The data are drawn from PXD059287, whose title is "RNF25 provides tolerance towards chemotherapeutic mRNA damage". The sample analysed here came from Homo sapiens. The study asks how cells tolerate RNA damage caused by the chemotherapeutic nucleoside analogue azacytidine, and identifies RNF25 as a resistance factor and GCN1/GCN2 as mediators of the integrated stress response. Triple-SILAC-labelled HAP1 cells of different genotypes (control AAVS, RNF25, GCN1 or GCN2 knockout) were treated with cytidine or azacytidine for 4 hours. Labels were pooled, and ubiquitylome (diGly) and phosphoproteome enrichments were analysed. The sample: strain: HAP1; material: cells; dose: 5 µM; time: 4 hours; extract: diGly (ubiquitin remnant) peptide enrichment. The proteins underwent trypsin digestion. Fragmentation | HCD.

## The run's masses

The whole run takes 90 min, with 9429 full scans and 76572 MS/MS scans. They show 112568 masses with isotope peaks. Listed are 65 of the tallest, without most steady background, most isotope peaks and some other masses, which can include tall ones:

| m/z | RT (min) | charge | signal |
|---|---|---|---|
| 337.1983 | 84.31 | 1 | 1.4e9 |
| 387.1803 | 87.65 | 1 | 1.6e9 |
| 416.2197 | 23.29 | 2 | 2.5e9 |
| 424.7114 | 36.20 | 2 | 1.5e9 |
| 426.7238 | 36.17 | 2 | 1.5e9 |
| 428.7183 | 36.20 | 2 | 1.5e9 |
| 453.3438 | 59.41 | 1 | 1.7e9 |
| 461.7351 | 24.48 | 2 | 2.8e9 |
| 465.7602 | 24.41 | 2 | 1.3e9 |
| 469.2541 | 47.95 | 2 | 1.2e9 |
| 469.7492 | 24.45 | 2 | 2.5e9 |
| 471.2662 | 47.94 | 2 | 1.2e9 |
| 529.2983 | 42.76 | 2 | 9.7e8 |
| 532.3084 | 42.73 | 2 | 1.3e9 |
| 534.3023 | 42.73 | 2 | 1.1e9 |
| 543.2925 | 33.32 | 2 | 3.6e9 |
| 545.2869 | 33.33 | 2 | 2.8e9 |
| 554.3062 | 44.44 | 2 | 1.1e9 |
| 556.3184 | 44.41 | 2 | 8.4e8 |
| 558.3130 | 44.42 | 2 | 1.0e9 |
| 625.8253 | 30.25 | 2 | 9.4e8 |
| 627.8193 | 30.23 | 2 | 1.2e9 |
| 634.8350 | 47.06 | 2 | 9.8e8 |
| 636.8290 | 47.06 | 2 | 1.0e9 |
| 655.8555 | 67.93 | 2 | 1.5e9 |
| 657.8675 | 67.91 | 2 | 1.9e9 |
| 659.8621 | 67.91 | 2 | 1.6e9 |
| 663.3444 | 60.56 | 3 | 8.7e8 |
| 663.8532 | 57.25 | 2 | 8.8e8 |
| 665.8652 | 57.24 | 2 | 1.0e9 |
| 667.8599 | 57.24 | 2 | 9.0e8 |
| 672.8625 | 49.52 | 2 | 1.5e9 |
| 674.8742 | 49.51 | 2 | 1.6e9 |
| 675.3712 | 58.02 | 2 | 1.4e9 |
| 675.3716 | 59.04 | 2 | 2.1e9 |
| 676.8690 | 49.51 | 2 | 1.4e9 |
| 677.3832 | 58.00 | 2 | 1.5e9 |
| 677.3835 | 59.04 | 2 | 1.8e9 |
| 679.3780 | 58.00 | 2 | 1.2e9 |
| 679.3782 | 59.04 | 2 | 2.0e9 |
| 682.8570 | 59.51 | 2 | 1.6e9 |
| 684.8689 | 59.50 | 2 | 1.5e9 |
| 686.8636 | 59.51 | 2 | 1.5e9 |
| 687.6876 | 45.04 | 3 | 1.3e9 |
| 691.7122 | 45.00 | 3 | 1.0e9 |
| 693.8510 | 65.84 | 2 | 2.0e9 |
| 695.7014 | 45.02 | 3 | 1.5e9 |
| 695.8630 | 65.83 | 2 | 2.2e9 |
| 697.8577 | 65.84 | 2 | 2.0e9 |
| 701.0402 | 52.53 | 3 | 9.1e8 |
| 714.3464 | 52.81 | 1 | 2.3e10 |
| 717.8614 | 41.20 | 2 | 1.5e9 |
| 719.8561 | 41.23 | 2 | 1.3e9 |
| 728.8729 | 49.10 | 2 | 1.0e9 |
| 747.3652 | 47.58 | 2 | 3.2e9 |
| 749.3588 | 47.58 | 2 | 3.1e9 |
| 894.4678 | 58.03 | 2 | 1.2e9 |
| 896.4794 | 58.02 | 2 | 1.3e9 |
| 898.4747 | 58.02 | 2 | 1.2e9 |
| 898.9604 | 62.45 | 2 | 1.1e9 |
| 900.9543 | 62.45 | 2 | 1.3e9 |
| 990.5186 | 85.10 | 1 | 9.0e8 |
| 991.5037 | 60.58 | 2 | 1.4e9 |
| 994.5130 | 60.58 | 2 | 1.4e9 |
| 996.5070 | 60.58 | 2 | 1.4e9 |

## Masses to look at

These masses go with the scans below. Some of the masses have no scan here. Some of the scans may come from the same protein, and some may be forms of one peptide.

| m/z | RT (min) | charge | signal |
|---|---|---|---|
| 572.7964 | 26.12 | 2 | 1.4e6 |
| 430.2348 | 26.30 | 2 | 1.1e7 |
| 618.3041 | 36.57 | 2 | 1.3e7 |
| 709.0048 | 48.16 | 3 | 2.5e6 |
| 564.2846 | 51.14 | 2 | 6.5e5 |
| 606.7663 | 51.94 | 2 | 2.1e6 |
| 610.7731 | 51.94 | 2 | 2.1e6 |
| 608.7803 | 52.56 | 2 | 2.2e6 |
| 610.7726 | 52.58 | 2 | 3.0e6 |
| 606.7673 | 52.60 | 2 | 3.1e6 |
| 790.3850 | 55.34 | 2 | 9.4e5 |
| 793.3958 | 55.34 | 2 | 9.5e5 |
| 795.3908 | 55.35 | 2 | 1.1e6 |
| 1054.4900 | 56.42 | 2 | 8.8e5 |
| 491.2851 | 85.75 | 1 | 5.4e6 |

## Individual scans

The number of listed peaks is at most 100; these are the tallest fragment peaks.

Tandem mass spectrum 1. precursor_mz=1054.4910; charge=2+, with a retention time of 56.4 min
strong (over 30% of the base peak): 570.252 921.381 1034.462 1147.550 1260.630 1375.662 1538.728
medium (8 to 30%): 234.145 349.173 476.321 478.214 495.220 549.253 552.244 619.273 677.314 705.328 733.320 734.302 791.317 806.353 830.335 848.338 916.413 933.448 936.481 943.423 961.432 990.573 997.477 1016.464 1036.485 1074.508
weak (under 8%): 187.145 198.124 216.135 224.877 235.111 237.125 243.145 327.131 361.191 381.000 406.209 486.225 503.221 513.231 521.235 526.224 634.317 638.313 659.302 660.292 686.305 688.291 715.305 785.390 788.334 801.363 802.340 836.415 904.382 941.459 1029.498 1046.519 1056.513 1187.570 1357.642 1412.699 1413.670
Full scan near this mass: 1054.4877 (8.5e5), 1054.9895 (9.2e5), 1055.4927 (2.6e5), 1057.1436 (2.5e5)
Labelled peaks: 234.145 is y2 +SK, 349.173 is y3 +D, 478.214 is y4 +E, 549.253 is y5 +A, 677.314 is y6 +Q, 806.353 is y7 +E, 921.381 is y8 +D, 1034.462 is y9 +L, 1147.550 is y10 +I, 1260.630 is y11 +L, 1375.662 is y12 +D, 1538.728 is y13 +Y, 941.459 is y15++ +TK[GG], 570.252 is b4, 733.320 is b5 +Y, 848.338 is b6 +D, 961.432 is b7 +L, 1074.508 is b8 +I, 216.135 is y2-H2O, 659.302 is y6-H2O, 660.292 is y6-NH3, 788.334 is y7-H2O, 1016.464 is y9-H2O, 1357.642 is y12-H2O, 552.244 is b4-H2O, 715.305 is b5-H2O, 830.335 is b6-H2O, 943.423 is b7-H2O, 1056.513 is b8-H2O, 1413.670 is b11-H2O, 1046.519 is a8, 406.209 is int. K[GG]Y, 521.235 is int. K[GG]YD, 634.317 is int. K[GG]YDL
Candidate peptides:
1. [Gln->pyro-Glu]-QDTK[GG]YDLILDEQAEDSK [confident, 99%]
Source protein: Peptidyl-prolyl cis-trans isomerase-like 4 (PPIL4, Q8WUA2)

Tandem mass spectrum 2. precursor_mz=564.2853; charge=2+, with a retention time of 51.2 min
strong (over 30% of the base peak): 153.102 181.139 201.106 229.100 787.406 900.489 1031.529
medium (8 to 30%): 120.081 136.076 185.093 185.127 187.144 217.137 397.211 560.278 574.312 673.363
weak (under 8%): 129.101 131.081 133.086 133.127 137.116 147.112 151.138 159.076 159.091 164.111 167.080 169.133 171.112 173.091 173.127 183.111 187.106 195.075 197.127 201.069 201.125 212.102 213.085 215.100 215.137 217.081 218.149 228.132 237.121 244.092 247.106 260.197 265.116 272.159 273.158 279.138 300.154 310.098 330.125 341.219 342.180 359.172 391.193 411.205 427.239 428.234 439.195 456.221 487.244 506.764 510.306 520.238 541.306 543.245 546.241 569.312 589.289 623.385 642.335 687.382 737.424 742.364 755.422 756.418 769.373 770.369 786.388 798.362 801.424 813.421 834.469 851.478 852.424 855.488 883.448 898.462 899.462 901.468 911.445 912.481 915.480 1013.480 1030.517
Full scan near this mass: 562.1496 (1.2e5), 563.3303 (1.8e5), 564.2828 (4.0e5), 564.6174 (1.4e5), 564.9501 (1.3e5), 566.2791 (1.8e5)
Labelled peaks: 181.139 is y1 +R[Label:13C(6)], 427.239 is y3 +M[Oxidation]V, 574.312 is y4 +F, 687.382 is y5 +L, 801.424 is y6 +N, 915.480 is y7 +N, 506.764 is y8++ +P, 213.085 is b2 +DP, 164.111 is y1-NH3, 510.306 is y4-CH4SO, 851.478 is y7-CH4SO, 898.462 is y7-NH3, 195.075 is b2-H2O, 310.098 is b3-NH3, 185.093 is a2, 120.081 is imm F
Candidate peptides:
1. DPNNLFM[Oxidation]VR[Label:13C(6)] [probable, 90%]
Source protein: 26S proteasome non-ATPase regulatory subunit 2 (PSMD2, Q13200)

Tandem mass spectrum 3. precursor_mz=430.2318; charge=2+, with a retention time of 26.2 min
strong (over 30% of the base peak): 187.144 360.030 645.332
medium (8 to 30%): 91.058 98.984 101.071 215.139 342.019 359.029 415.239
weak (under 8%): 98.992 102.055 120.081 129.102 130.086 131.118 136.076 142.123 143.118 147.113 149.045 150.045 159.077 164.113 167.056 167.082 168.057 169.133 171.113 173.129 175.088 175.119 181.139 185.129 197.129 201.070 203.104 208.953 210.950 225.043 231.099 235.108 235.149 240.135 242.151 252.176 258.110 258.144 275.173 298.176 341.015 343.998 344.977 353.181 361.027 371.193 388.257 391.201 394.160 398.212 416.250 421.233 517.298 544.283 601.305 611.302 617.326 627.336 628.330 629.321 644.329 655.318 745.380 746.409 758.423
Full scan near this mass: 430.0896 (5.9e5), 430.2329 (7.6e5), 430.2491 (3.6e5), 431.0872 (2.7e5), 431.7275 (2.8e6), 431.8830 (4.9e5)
Labelled peaks: 181.139 is y1 +R[Label:13C(6)], 252.176 is y2 +A, 415.239 is y3 +Y, 544.283 is y4 +E, 645.332 is y5 +T, 758.423 is y6 +I, 215.139 is b2 +TI, 164.113 is y1-NH3, 235.149 is y2-NH3, 398.212 is y3-NH3, 371.193 is y6-NH3++, 197.129 is b2-H2O, 298.176 is b3-H2O, 187.144 is a2, 421.233 is precursor-H2O++, 203.104 is int. TE-CO, 231.099 is int. TE, 235.108 is int. YA, 394.160 is int. TEY, 102.055 is imm E, 136.076 is imm Y
Candidate peptides:
1. TITEYAR[Label:13C(6)] [probable, 90%]
Source protein: Glycogen phosphorylase, brain form (PYGB, P11216)

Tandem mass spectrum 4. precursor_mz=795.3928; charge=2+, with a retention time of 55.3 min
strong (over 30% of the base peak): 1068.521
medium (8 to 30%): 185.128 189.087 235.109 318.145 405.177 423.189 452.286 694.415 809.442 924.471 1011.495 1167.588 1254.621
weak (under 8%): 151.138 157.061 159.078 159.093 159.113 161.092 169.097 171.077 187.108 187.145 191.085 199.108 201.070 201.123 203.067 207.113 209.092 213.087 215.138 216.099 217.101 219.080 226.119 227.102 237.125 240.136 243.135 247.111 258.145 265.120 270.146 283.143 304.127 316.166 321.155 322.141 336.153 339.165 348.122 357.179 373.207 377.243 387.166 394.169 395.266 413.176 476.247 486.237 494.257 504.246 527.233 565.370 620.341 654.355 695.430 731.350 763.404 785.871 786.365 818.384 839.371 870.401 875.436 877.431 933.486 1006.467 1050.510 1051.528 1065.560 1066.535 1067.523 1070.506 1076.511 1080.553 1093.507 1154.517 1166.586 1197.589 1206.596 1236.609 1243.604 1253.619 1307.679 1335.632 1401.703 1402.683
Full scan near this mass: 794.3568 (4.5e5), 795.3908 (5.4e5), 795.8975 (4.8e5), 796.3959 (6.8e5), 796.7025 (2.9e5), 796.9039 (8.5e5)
Labelled peaks: 185.128 is y1 +R[Label:13C(6)15N(4)], 395.266 is y3 +PI, 452.286 is y4 +G, 565.370 is y5 +L, 694.415 is y6 +E, 809.442 is y7 +D, 924.471 is y8 +D, 1011.495 is y9 +S, 1068.521 is y10 +G, 1167.588 is y11 +V, 1254.621 is y12 +S, 1401.703 is y13 +F, 189.087 is b2 +TS, 336.153 is b3 +F, 423.189 is b4 +S, 1050.510 is y10-H2O, 1236.609 is y12-H2O, 171.077 is b2-H2O, 318.145 is b3-H2O, 405.177 is b4-H2O, 504.246 is b5-H2O, 161.092 is a2, 159.113 is int. SV-CO, 169.097 is int. SV-H2O, 187.108 is int. SV, 203.067 is int. SD, 207.113 is int. SF-CO, 215.138 is int. EL-CO, 235.109 is int. SF, 243.135 is int. EL, 304.127 is int. SFS-H2O, 322.141 is int. SFS
Candidate peptides:
1. TSFSVGSDDELGPIR[Label:13C(6)15N(4)] [confident, 99%]
Source protein: Rho GTPase-activating protein 35 (ARHGAP35, Q9NRY4)

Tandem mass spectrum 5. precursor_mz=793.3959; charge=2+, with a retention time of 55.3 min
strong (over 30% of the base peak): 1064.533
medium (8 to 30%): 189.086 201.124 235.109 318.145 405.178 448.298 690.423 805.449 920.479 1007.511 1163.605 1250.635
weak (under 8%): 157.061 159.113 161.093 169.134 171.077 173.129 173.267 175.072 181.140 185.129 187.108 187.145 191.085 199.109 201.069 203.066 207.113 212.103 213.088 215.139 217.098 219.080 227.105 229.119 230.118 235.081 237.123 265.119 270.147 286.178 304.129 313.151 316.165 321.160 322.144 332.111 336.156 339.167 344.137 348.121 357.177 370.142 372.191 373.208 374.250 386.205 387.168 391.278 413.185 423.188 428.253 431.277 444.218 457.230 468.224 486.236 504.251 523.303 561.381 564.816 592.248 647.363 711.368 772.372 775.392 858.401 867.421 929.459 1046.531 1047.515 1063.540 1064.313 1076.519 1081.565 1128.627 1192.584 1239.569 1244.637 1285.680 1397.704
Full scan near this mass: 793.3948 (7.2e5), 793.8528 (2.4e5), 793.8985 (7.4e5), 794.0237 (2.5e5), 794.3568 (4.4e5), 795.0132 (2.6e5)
Against scan 4, the neutral mass is about 3.99 Da lighter. The peaks in common include that scan's b2, b3 and b4. Moved by the same mass: that scan's y1 to 181.140, y3 to 391.278, y4 to 448.298, y5 to 561.381, y6 to 690.423.
Labelled peaks: 181.140 is y1 +R[Label:13C(6)], 391.278 is y3 +PI, 448.298 is y4 +G, 561.381 is y5 +L, 690.423 is y6 +E, 805.449 is y7 +D, 920.479 is y8 +D, 1007.511 is y9 +S, 1064.533 is y10 +G, 1163.605 is y11 +V, 1250.635 is y12 +S, 1397.704 is y13 +F, 189.086 is b2 +TS, 336.156 is b3 +F, 423.188 is b4 +S, 374.250 is y3-NH3, 1046.531 is y10-H2O, 1047.515 is y10-NH3, 171.077 is b2-H2O, 318.145 is b3-H2O, 405.178 is b4-H2O, 161.093 is a2, 159.113 is int. SV-CO, 175.072 is int. SD-CO, 187.108 is int. SV, 203.066 is int. SD, 207.113 is int. SF-CO, 217.098 is int. SF-H2O, 235.109 is int. SF
Candidate peptides:
1. TSFSVGSDDELGPIR[Label:13C(6)] [confident, 99%]
Source protein: Rho GTPase-activating protein 35 (ARHGAP35, Q9NRY4)

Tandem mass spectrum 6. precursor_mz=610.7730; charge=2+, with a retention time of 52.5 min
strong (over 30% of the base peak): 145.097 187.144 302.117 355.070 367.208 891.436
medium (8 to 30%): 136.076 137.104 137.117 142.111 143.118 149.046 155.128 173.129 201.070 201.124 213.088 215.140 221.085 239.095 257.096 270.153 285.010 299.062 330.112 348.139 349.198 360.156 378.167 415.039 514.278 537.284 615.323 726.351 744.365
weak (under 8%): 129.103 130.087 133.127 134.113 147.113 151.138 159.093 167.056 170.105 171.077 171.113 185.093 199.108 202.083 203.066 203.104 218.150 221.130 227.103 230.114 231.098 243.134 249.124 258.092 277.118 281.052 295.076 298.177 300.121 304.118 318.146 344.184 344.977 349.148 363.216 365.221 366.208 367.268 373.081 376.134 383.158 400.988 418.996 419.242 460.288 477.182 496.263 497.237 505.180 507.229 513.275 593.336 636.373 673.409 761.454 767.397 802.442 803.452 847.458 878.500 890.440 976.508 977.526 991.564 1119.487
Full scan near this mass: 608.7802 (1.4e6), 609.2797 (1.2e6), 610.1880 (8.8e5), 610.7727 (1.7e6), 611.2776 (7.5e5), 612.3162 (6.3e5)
Labelled peaks: 155.128 is y1 +K[+8.0142], 270.153 is y2 +D, 367.208 is y3 +P, 514.278 is y4 +F, 615.323 is y5 +T, 744.365 is y6 +E, 891.436 is y7 +F, 1119.487 is y8 +C[+125.0477], 330.112 is b2 +TC[+125.0477], 477.182 is b3 +F, 137.117 is y1-H2O, 349.198 is y3-H2O, 496.263 is y4-H2O, 726.351 is y6-H2O, 302.117 is a2, 360.156 is int. FPD, 378.167 is int. FET
Candidate peptides:
1. TC[+125.0477]FETFPDK[+8.0142] [probable, 90%]
Source protein: Glycogen phosphorylase, brain form (PYGB, P11216)

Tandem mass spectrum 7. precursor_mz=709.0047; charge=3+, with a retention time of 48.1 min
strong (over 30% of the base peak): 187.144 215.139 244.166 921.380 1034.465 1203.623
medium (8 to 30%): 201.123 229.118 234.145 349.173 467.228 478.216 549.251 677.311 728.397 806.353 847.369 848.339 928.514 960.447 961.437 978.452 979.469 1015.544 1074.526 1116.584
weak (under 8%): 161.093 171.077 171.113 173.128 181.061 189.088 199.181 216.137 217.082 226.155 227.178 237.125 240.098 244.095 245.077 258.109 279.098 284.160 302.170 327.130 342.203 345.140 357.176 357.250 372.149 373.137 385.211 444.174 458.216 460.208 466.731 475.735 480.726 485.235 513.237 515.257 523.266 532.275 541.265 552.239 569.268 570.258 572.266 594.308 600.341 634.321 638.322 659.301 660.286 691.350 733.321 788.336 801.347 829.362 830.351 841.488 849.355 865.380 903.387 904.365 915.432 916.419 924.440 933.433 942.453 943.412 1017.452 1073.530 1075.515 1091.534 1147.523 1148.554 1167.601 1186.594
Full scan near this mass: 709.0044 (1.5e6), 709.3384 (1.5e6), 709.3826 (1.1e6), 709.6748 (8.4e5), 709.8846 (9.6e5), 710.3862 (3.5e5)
Relative to scan 1, this peptide measures about 17.02 Da heavier. Shared peaks include scan 1's y2, y3, y4, y5, y6, y7, y8 and y9. Shifted by that mass: that scan's b7 to 978.452, b8 to 1091.534.
Labelled peaks: 234.145 is y2 +SK, 349.173 is y3 +D, 478.216 is y4 +E, 549.251 is y5 +A, 677.311 is y6 +Q, 806.353 is y7 +E, 921.380 is y8 +D, 1034.465 is y9 +L, 244.095 is b2 +QD, 345.140 is b3 +T, 978.452 is b7, 1091.534 is b8 +I, 216.137 is y2-H2O, 460.208 is y4-H2O, 659.301 is y6-H2O, 660.286 is y6-NH3, 788.336 is y7-H2O, 327.130 is b3-H2O, 569.268 is b4-H2O, 570.258 is b4-NH3, 733.321 is b5-NH3, 848.339 is b6-NH3, 960.447 is b7-H2O, 961.437 is b7-NH3, 480.726 is b7-H2O++, 1073.530 is b8-H2O, 594.308 is b9-NH3++, 342.203 is int. DLI, 373.137 is int. DEQ, 444.174 is int. DEQA, 634.321 is int. K[GG]YDL
Candidate peptides:
1. QDTK[GG]YDLILDEQAEDSK [confident, 99%]
Source protein: Peptidyl-prolyl cis-trans isomerase-like 4 (PPIL4, Q8WUA2)
Further peaks fit a co-eluting peptide: TLSTSSIQNEIPK, 2+, precursor 709.37. Ions: 215.139 is b2, 244.166 is y2, 302.170 is b3, 357.250 is y3, 728.397 is y6, 928.514 is y8, 1015.544 is y9, 1116.584 is y10, 1203.623 is y11

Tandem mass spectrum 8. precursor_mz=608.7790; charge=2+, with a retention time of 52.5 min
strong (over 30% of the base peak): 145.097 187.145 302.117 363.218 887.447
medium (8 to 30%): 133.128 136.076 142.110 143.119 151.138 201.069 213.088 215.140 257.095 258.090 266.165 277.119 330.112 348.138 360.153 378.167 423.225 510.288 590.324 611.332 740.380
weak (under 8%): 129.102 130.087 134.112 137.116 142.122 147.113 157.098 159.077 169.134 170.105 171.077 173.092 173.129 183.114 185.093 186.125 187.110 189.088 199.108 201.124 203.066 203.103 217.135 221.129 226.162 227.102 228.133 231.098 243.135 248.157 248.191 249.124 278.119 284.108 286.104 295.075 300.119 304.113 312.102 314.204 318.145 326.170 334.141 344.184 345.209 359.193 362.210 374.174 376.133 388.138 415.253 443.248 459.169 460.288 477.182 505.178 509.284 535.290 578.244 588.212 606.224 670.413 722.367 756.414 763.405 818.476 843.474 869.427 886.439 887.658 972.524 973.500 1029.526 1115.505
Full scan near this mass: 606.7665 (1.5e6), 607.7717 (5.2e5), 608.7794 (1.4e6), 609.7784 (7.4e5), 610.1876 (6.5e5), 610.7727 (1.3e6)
Against scan 6, this peptide measures about 3.99 Da lighter. The peaks in common include that scan's b2 and b3. Moved by the same mass: scan 6's y1 to 151.138, y2 to 266.165, y3 to 363.218, y4 to 510.288, y5 to 611.332.
Labelled peaks: 151.138 is y1 +K[+4.0251], 266.165 is y2 +D, 363.218 is y3 +P, 510.288 is y4 +F, 611.332 is y5 +T, 740.380 is y6 +E, 887.447 is y7 +F, 1115.505 is y8 +C[+125.0477], 330.112 is b2 +TC[+125.0477], 477.182 is b3 +F, 606.224 is b4 +E, 133.128 is y1-H2O, 134.112 is y1-NH3, 248.157 is y2-H2O, 345.209 is y3-H2O, 722.367 is y6-H2O, 312.102 is b2-H2O, 459.169 is b3-H2O, 588.212 is b4-H2O, 302.117 is a2, 185.093 is int. PD-CO, 203.103 is int. ET-CO, 213.088 is int. PD, 221.129 is int. TF-CO, 231.098 is int. ET, 249.124 is int. TF, 277.119 is int. FE, 348.138 is int. C[+125.0477]F-CO, 376.133 is int. C[+125.0477]F, 378.167 is int. FET, 505.178 is int. C[+125.0477]FE
Candidate peptides:
1. TC[+125.0477]FETFPDK[+4.0251] [probable, 90%]
Source protein: Glycogen phosphorylase, brain form (PYGB, P11216)

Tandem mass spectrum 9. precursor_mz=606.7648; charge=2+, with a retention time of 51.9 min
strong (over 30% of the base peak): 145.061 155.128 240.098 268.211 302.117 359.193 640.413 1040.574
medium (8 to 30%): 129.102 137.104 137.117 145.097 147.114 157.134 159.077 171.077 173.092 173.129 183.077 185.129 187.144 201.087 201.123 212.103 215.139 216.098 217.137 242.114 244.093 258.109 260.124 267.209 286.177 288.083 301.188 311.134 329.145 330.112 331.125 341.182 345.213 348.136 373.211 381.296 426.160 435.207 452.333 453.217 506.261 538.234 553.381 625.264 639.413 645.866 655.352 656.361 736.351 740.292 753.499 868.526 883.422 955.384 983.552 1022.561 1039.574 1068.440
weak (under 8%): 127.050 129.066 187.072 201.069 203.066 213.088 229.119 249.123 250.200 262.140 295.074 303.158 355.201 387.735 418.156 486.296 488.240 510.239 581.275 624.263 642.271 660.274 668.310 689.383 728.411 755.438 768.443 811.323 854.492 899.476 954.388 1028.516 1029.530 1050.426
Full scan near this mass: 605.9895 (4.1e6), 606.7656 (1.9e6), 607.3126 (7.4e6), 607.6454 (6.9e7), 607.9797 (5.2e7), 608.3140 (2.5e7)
Against scan 8, the neutral mass is about 4.03 Da lighter. Shared peaks include that scan's b2. Shifted by that mass: scan 8's y1 to 147.114, y2 to 262.140, y3 to 359.193, y4 to 506.261, y6 to 736.351.
Labelled peaks: 147.114 is y1 +K, 262.140 is y2 +D, 359.193 is y3 +P, 506.261 is y4 +F, 736.351 is y6 +ET, 883.422 is y7 +F, 330.112 is b2 +TC[+125.0477], 129.102 is y1-H2O, 341.182 is y3-H2O, 302.117 is a2
Candidate peptides:
1. TC[+125.0477]FETFPDK [probable, 90%]
Source protein: Glycogen phosphorylase, brain form (PYGB, P11216)

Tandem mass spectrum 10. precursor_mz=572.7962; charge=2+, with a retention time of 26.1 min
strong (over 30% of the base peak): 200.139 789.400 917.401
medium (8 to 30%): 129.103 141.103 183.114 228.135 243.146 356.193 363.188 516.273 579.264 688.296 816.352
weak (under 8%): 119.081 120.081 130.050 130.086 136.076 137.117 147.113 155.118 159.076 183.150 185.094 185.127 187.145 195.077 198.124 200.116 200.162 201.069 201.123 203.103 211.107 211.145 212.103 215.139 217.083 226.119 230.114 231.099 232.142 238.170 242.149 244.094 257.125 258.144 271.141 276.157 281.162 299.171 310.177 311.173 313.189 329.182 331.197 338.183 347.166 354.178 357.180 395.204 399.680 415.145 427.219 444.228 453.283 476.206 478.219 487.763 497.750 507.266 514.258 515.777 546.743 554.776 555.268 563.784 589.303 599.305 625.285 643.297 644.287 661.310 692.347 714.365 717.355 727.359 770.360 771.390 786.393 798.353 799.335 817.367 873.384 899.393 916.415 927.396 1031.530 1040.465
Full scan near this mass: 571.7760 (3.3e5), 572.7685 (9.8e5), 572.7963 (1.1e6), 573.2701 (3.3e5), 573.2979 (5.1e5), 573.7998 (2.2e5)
Labelled peaks: 147.113 is y1 +K, 276.157 is y2 +E, 363.188 is y3 +S, 478.219 is y4 +D, 579.264 is y5 +T, 692.347 is y6 +L, 789.400 is y7 +P, 395.204 is y7++, 1031.530 is y8 +K[GG], 516.273 is y8++, 356.193 is b2 +[Acetyl]-AK[GG], 129.103 is y1-H2O, 130.086 is y1-NH3, 258.144 is y2-H2O, 231.099 is y4-NH3++, 771.390 is y7-H2O, 507.266 is y8-H2O++, 338.183 is b2-H2O, 427.219 is int. PLTD, 453.283 is int. K[GG]PL, 643.297 is int. PLTDSE
Candidate peptides:
1. [Acetyl]-AK[GG]PLTDSEK [confident, 99%]
Source protein: Glycogen phosphorylase, brain form (PYGB, P11216)

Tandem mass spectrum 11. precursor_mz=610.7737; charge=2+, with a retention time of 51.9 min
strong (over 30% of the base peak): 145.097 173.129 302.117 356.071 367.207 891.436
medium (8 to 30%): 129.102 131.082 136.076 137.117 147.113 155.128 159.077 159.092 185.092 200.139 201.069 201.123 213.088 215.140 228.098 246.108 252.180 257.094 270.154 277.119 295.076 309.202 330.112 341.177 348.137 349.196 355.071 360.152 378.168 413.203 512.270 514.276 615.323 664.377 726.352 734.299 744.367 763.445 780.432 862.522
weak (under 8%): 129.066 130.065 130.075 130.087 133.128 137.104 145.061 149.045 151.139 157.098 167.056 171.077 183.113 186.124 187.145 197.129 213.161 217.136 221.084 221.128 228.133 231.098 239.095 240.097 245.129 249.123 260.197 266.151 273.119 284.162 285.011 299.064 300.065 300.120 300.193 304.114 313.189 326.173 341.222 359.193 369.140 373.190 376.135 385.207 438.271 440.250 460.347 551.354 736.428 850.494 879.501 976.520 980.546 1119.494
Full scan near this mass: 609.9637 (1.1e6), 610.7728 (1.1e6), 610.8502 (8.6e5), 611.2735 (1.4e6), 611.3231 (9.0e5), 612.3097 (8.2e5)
Same precursor as scan 6. Shared peaks include scan 6's y1, y2, y3, y4, y5, y6, y7 and y8.
Labelled peaks: 155.128 is y1 +K[+8.0142], 270.154 is y2 +D, 367.207 is y3 +P, 514.276 is y4 +F, 615.323 is y5 +T, 744.367 is y6 +E, 891.436 is y7 +F, 1119.494 is y8 +C[+125.0477], 330.112 is b2 +TC[+125.0477], 137.117 is y1-H2O, 349.196 is y3-H2O, 726.352 is y6-H2O, 302.117 is a2, 378.168 is int. FET
Candidate peptides:
1. TC[+125.0477]FETFPDK[+8.0142] [probable, 90%]
Source protein: Glycogen phosphorylase, brain form (PYGB, P11216)

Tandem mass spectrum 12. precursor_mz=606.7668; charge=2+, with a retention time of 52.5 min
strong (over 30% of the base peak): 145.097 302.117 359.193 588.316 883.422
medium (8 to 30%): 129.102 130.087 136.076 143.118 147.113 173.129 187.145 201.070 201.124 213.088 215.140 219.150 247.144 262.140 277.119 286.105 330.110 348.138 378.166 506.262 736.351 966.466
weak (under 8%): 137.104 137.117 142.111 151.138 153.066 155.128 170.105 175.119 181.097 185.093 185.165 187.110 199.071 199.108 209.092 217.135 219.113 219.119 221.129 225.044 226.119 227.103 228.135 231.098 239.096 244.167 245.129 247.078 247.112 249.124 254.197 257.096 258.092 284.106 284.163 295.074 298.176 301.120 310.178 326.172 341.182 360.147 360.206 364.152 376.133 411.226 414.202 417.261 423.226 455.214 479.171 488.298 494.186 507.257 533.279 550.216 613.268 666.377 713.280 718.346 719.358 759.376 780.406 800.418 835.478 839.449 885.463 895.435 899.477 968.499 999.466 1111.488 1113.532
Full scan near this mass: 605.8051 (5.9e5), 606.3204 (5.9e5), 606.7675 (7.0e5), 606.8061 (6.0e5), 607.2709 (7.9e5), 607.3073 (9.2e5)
Same precursor as scan 9. Shared peaks include scan 9's b2, y1, y2, y3, y4, y6 and y7.
Labelled peaks: 147.113 is y1 +K, 262.140 is y2 +D, 359.193 is y3 +P, 506.262 is y4 +F, 736.351 is y6 +ET, 883.422 is y7 +F, 1111.488 is y8 +C[+125.0477], 330.110 is b2 +TC[+125.0477], 129.102 is y1-H2O, 130.087 is y1-NH3, 341.182 is y3-H2O, 718.346 is y6-H2O, 302.117 is a2, 378.166 is int. FET
Candidate peptides:
1. TC[+125.0477]FETFPDK [probable, 90%]
Source protein: Glycogen phosphorylase, brain form (PYGB, P11216)

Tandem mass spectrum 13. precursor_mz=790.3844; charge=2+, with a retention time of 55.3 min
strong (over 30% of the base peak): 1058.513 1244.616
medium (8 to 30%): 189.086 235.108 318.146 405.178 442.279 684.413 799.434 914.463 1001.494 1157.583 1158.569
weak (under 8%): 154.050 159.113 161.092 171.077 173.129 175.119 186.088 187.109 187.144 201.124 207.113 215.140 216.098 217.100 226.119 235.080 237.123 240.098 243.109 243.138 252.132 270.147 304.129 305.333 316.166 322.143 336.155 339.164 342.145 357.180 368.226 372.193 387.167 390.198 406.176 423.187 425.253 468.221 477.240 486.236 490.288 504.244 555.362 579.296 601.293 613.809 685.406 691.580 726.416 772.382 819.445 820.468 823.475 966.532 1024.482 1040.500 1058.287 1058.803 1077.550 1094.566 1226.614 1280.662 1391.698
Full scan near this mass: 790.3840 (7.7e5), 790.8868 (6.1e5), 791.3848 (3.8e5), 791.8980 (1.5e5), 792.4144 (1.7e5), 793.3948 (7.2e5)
Compared with scan 5, this peptide measures about 6.02 Da lighter. Recurring here: scan 5's b2, b3 and b4. Shifted by that mass: scan 5's y1 to 175.119, y4 to 442.279, y5 to 555.362, y6 to 684.413, y7 to 799.434.
Labelled peaks: 175.119 is y1 +R, 442.279 is y4 +GPI, 555.362 is y5 +L, 684.413 is y6 +E, 799.434 is y7 +D, 914.463 is y8 +D, 1001.494 is y9 +S, 1058.513 is y10 +G, 1157.583 is y11 +V, 579.296 is y11++, 1244.616 is y12 +S, 1391.698 is y13 +F, 189.086 is b2 +TS, 336.155 is b3 +F, 423.187 is b4 +S, 368.226 is y3-NH3, 425.253 is y4-NH3, 1040.500 is y10-H2O, 1226.614 is y12-H2O, 613.809 is y12-H2O++, 171.077 is b2-H2O, 318.146 is b3-H2O, 405.178 is b4-H2O, 504.244 is b5-H2O, 161.092 is a2, 159.113 is int. SV-CO, 187.109 is int. SV, 207.113 is int. SF-CO, 217.100 is int. SF-H2O, 235.108 is int. SF, 304.129 is int. SFS-H2O, 322.143 is int. SFS
Candidate peptides:
1. TSFSVGSDDELGPIR [confident, 99%]
Source protein: Rho GTPase-activating protein 35 (ARHGAP35, Q9NRY4)

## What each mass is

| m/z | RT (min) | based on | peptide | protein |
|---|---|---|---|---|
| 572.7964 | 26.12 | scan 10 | [Acetyl]-AK[GG]PLTDSEK | PYGB |
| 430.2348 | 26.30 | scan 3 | TITEYAR[Label:13C(6)] | PYGB |
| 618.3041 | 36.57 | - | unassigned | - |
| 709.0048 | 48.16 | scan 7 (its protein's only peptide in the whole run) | QDTK[GG]YDLILDEQAEDSK | PPIL4 (rests on one peptide) |
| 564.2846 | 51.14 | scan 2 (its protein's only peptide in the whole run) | DPNNLFM[Oxidation]VR[Label:13C(6)] | PSMD2 (rests on one peptide) |
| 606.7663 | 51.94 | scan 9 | TC[+125.0477]FETFPDK | PYGB |
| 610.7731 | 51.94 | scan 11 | TC[+125.0477]FETFPDK[+8.0142] | PYGB |
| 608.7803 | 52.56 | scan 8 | TC[+125.0477]FETFPDK[+4.0251] | PYGB |
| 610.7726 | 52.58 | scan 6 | TC[+125.0477]FETFPDK[+8.0142] | PYGB |
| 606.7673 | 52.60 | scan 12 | TC[+125.0477]FETFPDK | PYGB |
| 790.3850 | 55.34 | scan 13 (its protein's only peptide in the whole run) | TSFSVGSDDELGPIR | ARHGAP35 (rests on one peptide) |
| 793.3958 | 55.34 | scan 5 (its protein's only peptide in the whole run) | TSFSVGSDDELGPIR[Label:13C(6)] | ARHGAP35 (rests on one peptide) |
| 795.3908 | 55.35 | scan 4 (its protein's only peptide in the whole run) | TSFSVGSDDELGPIR[Label:13C(6)15N(4)] | ARHGAP35 (rests on one peptide) |
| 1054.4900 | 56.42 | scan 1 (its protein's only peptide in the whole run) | [Gln->pyro-Glu]-QDTK[GG]YDLILDEQAEDSK | PPIL4 (rests on one peptide) |
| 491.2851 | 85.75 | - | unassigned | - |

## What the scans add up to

- Scans 3, 6, 8, 9, 10, 11 and 12: 3 peptides of Glycogen phosphorylase, brain form (PYGB, P11216). These scans cover residues 2-10, 325-333 and 817-823 of its 843 residues.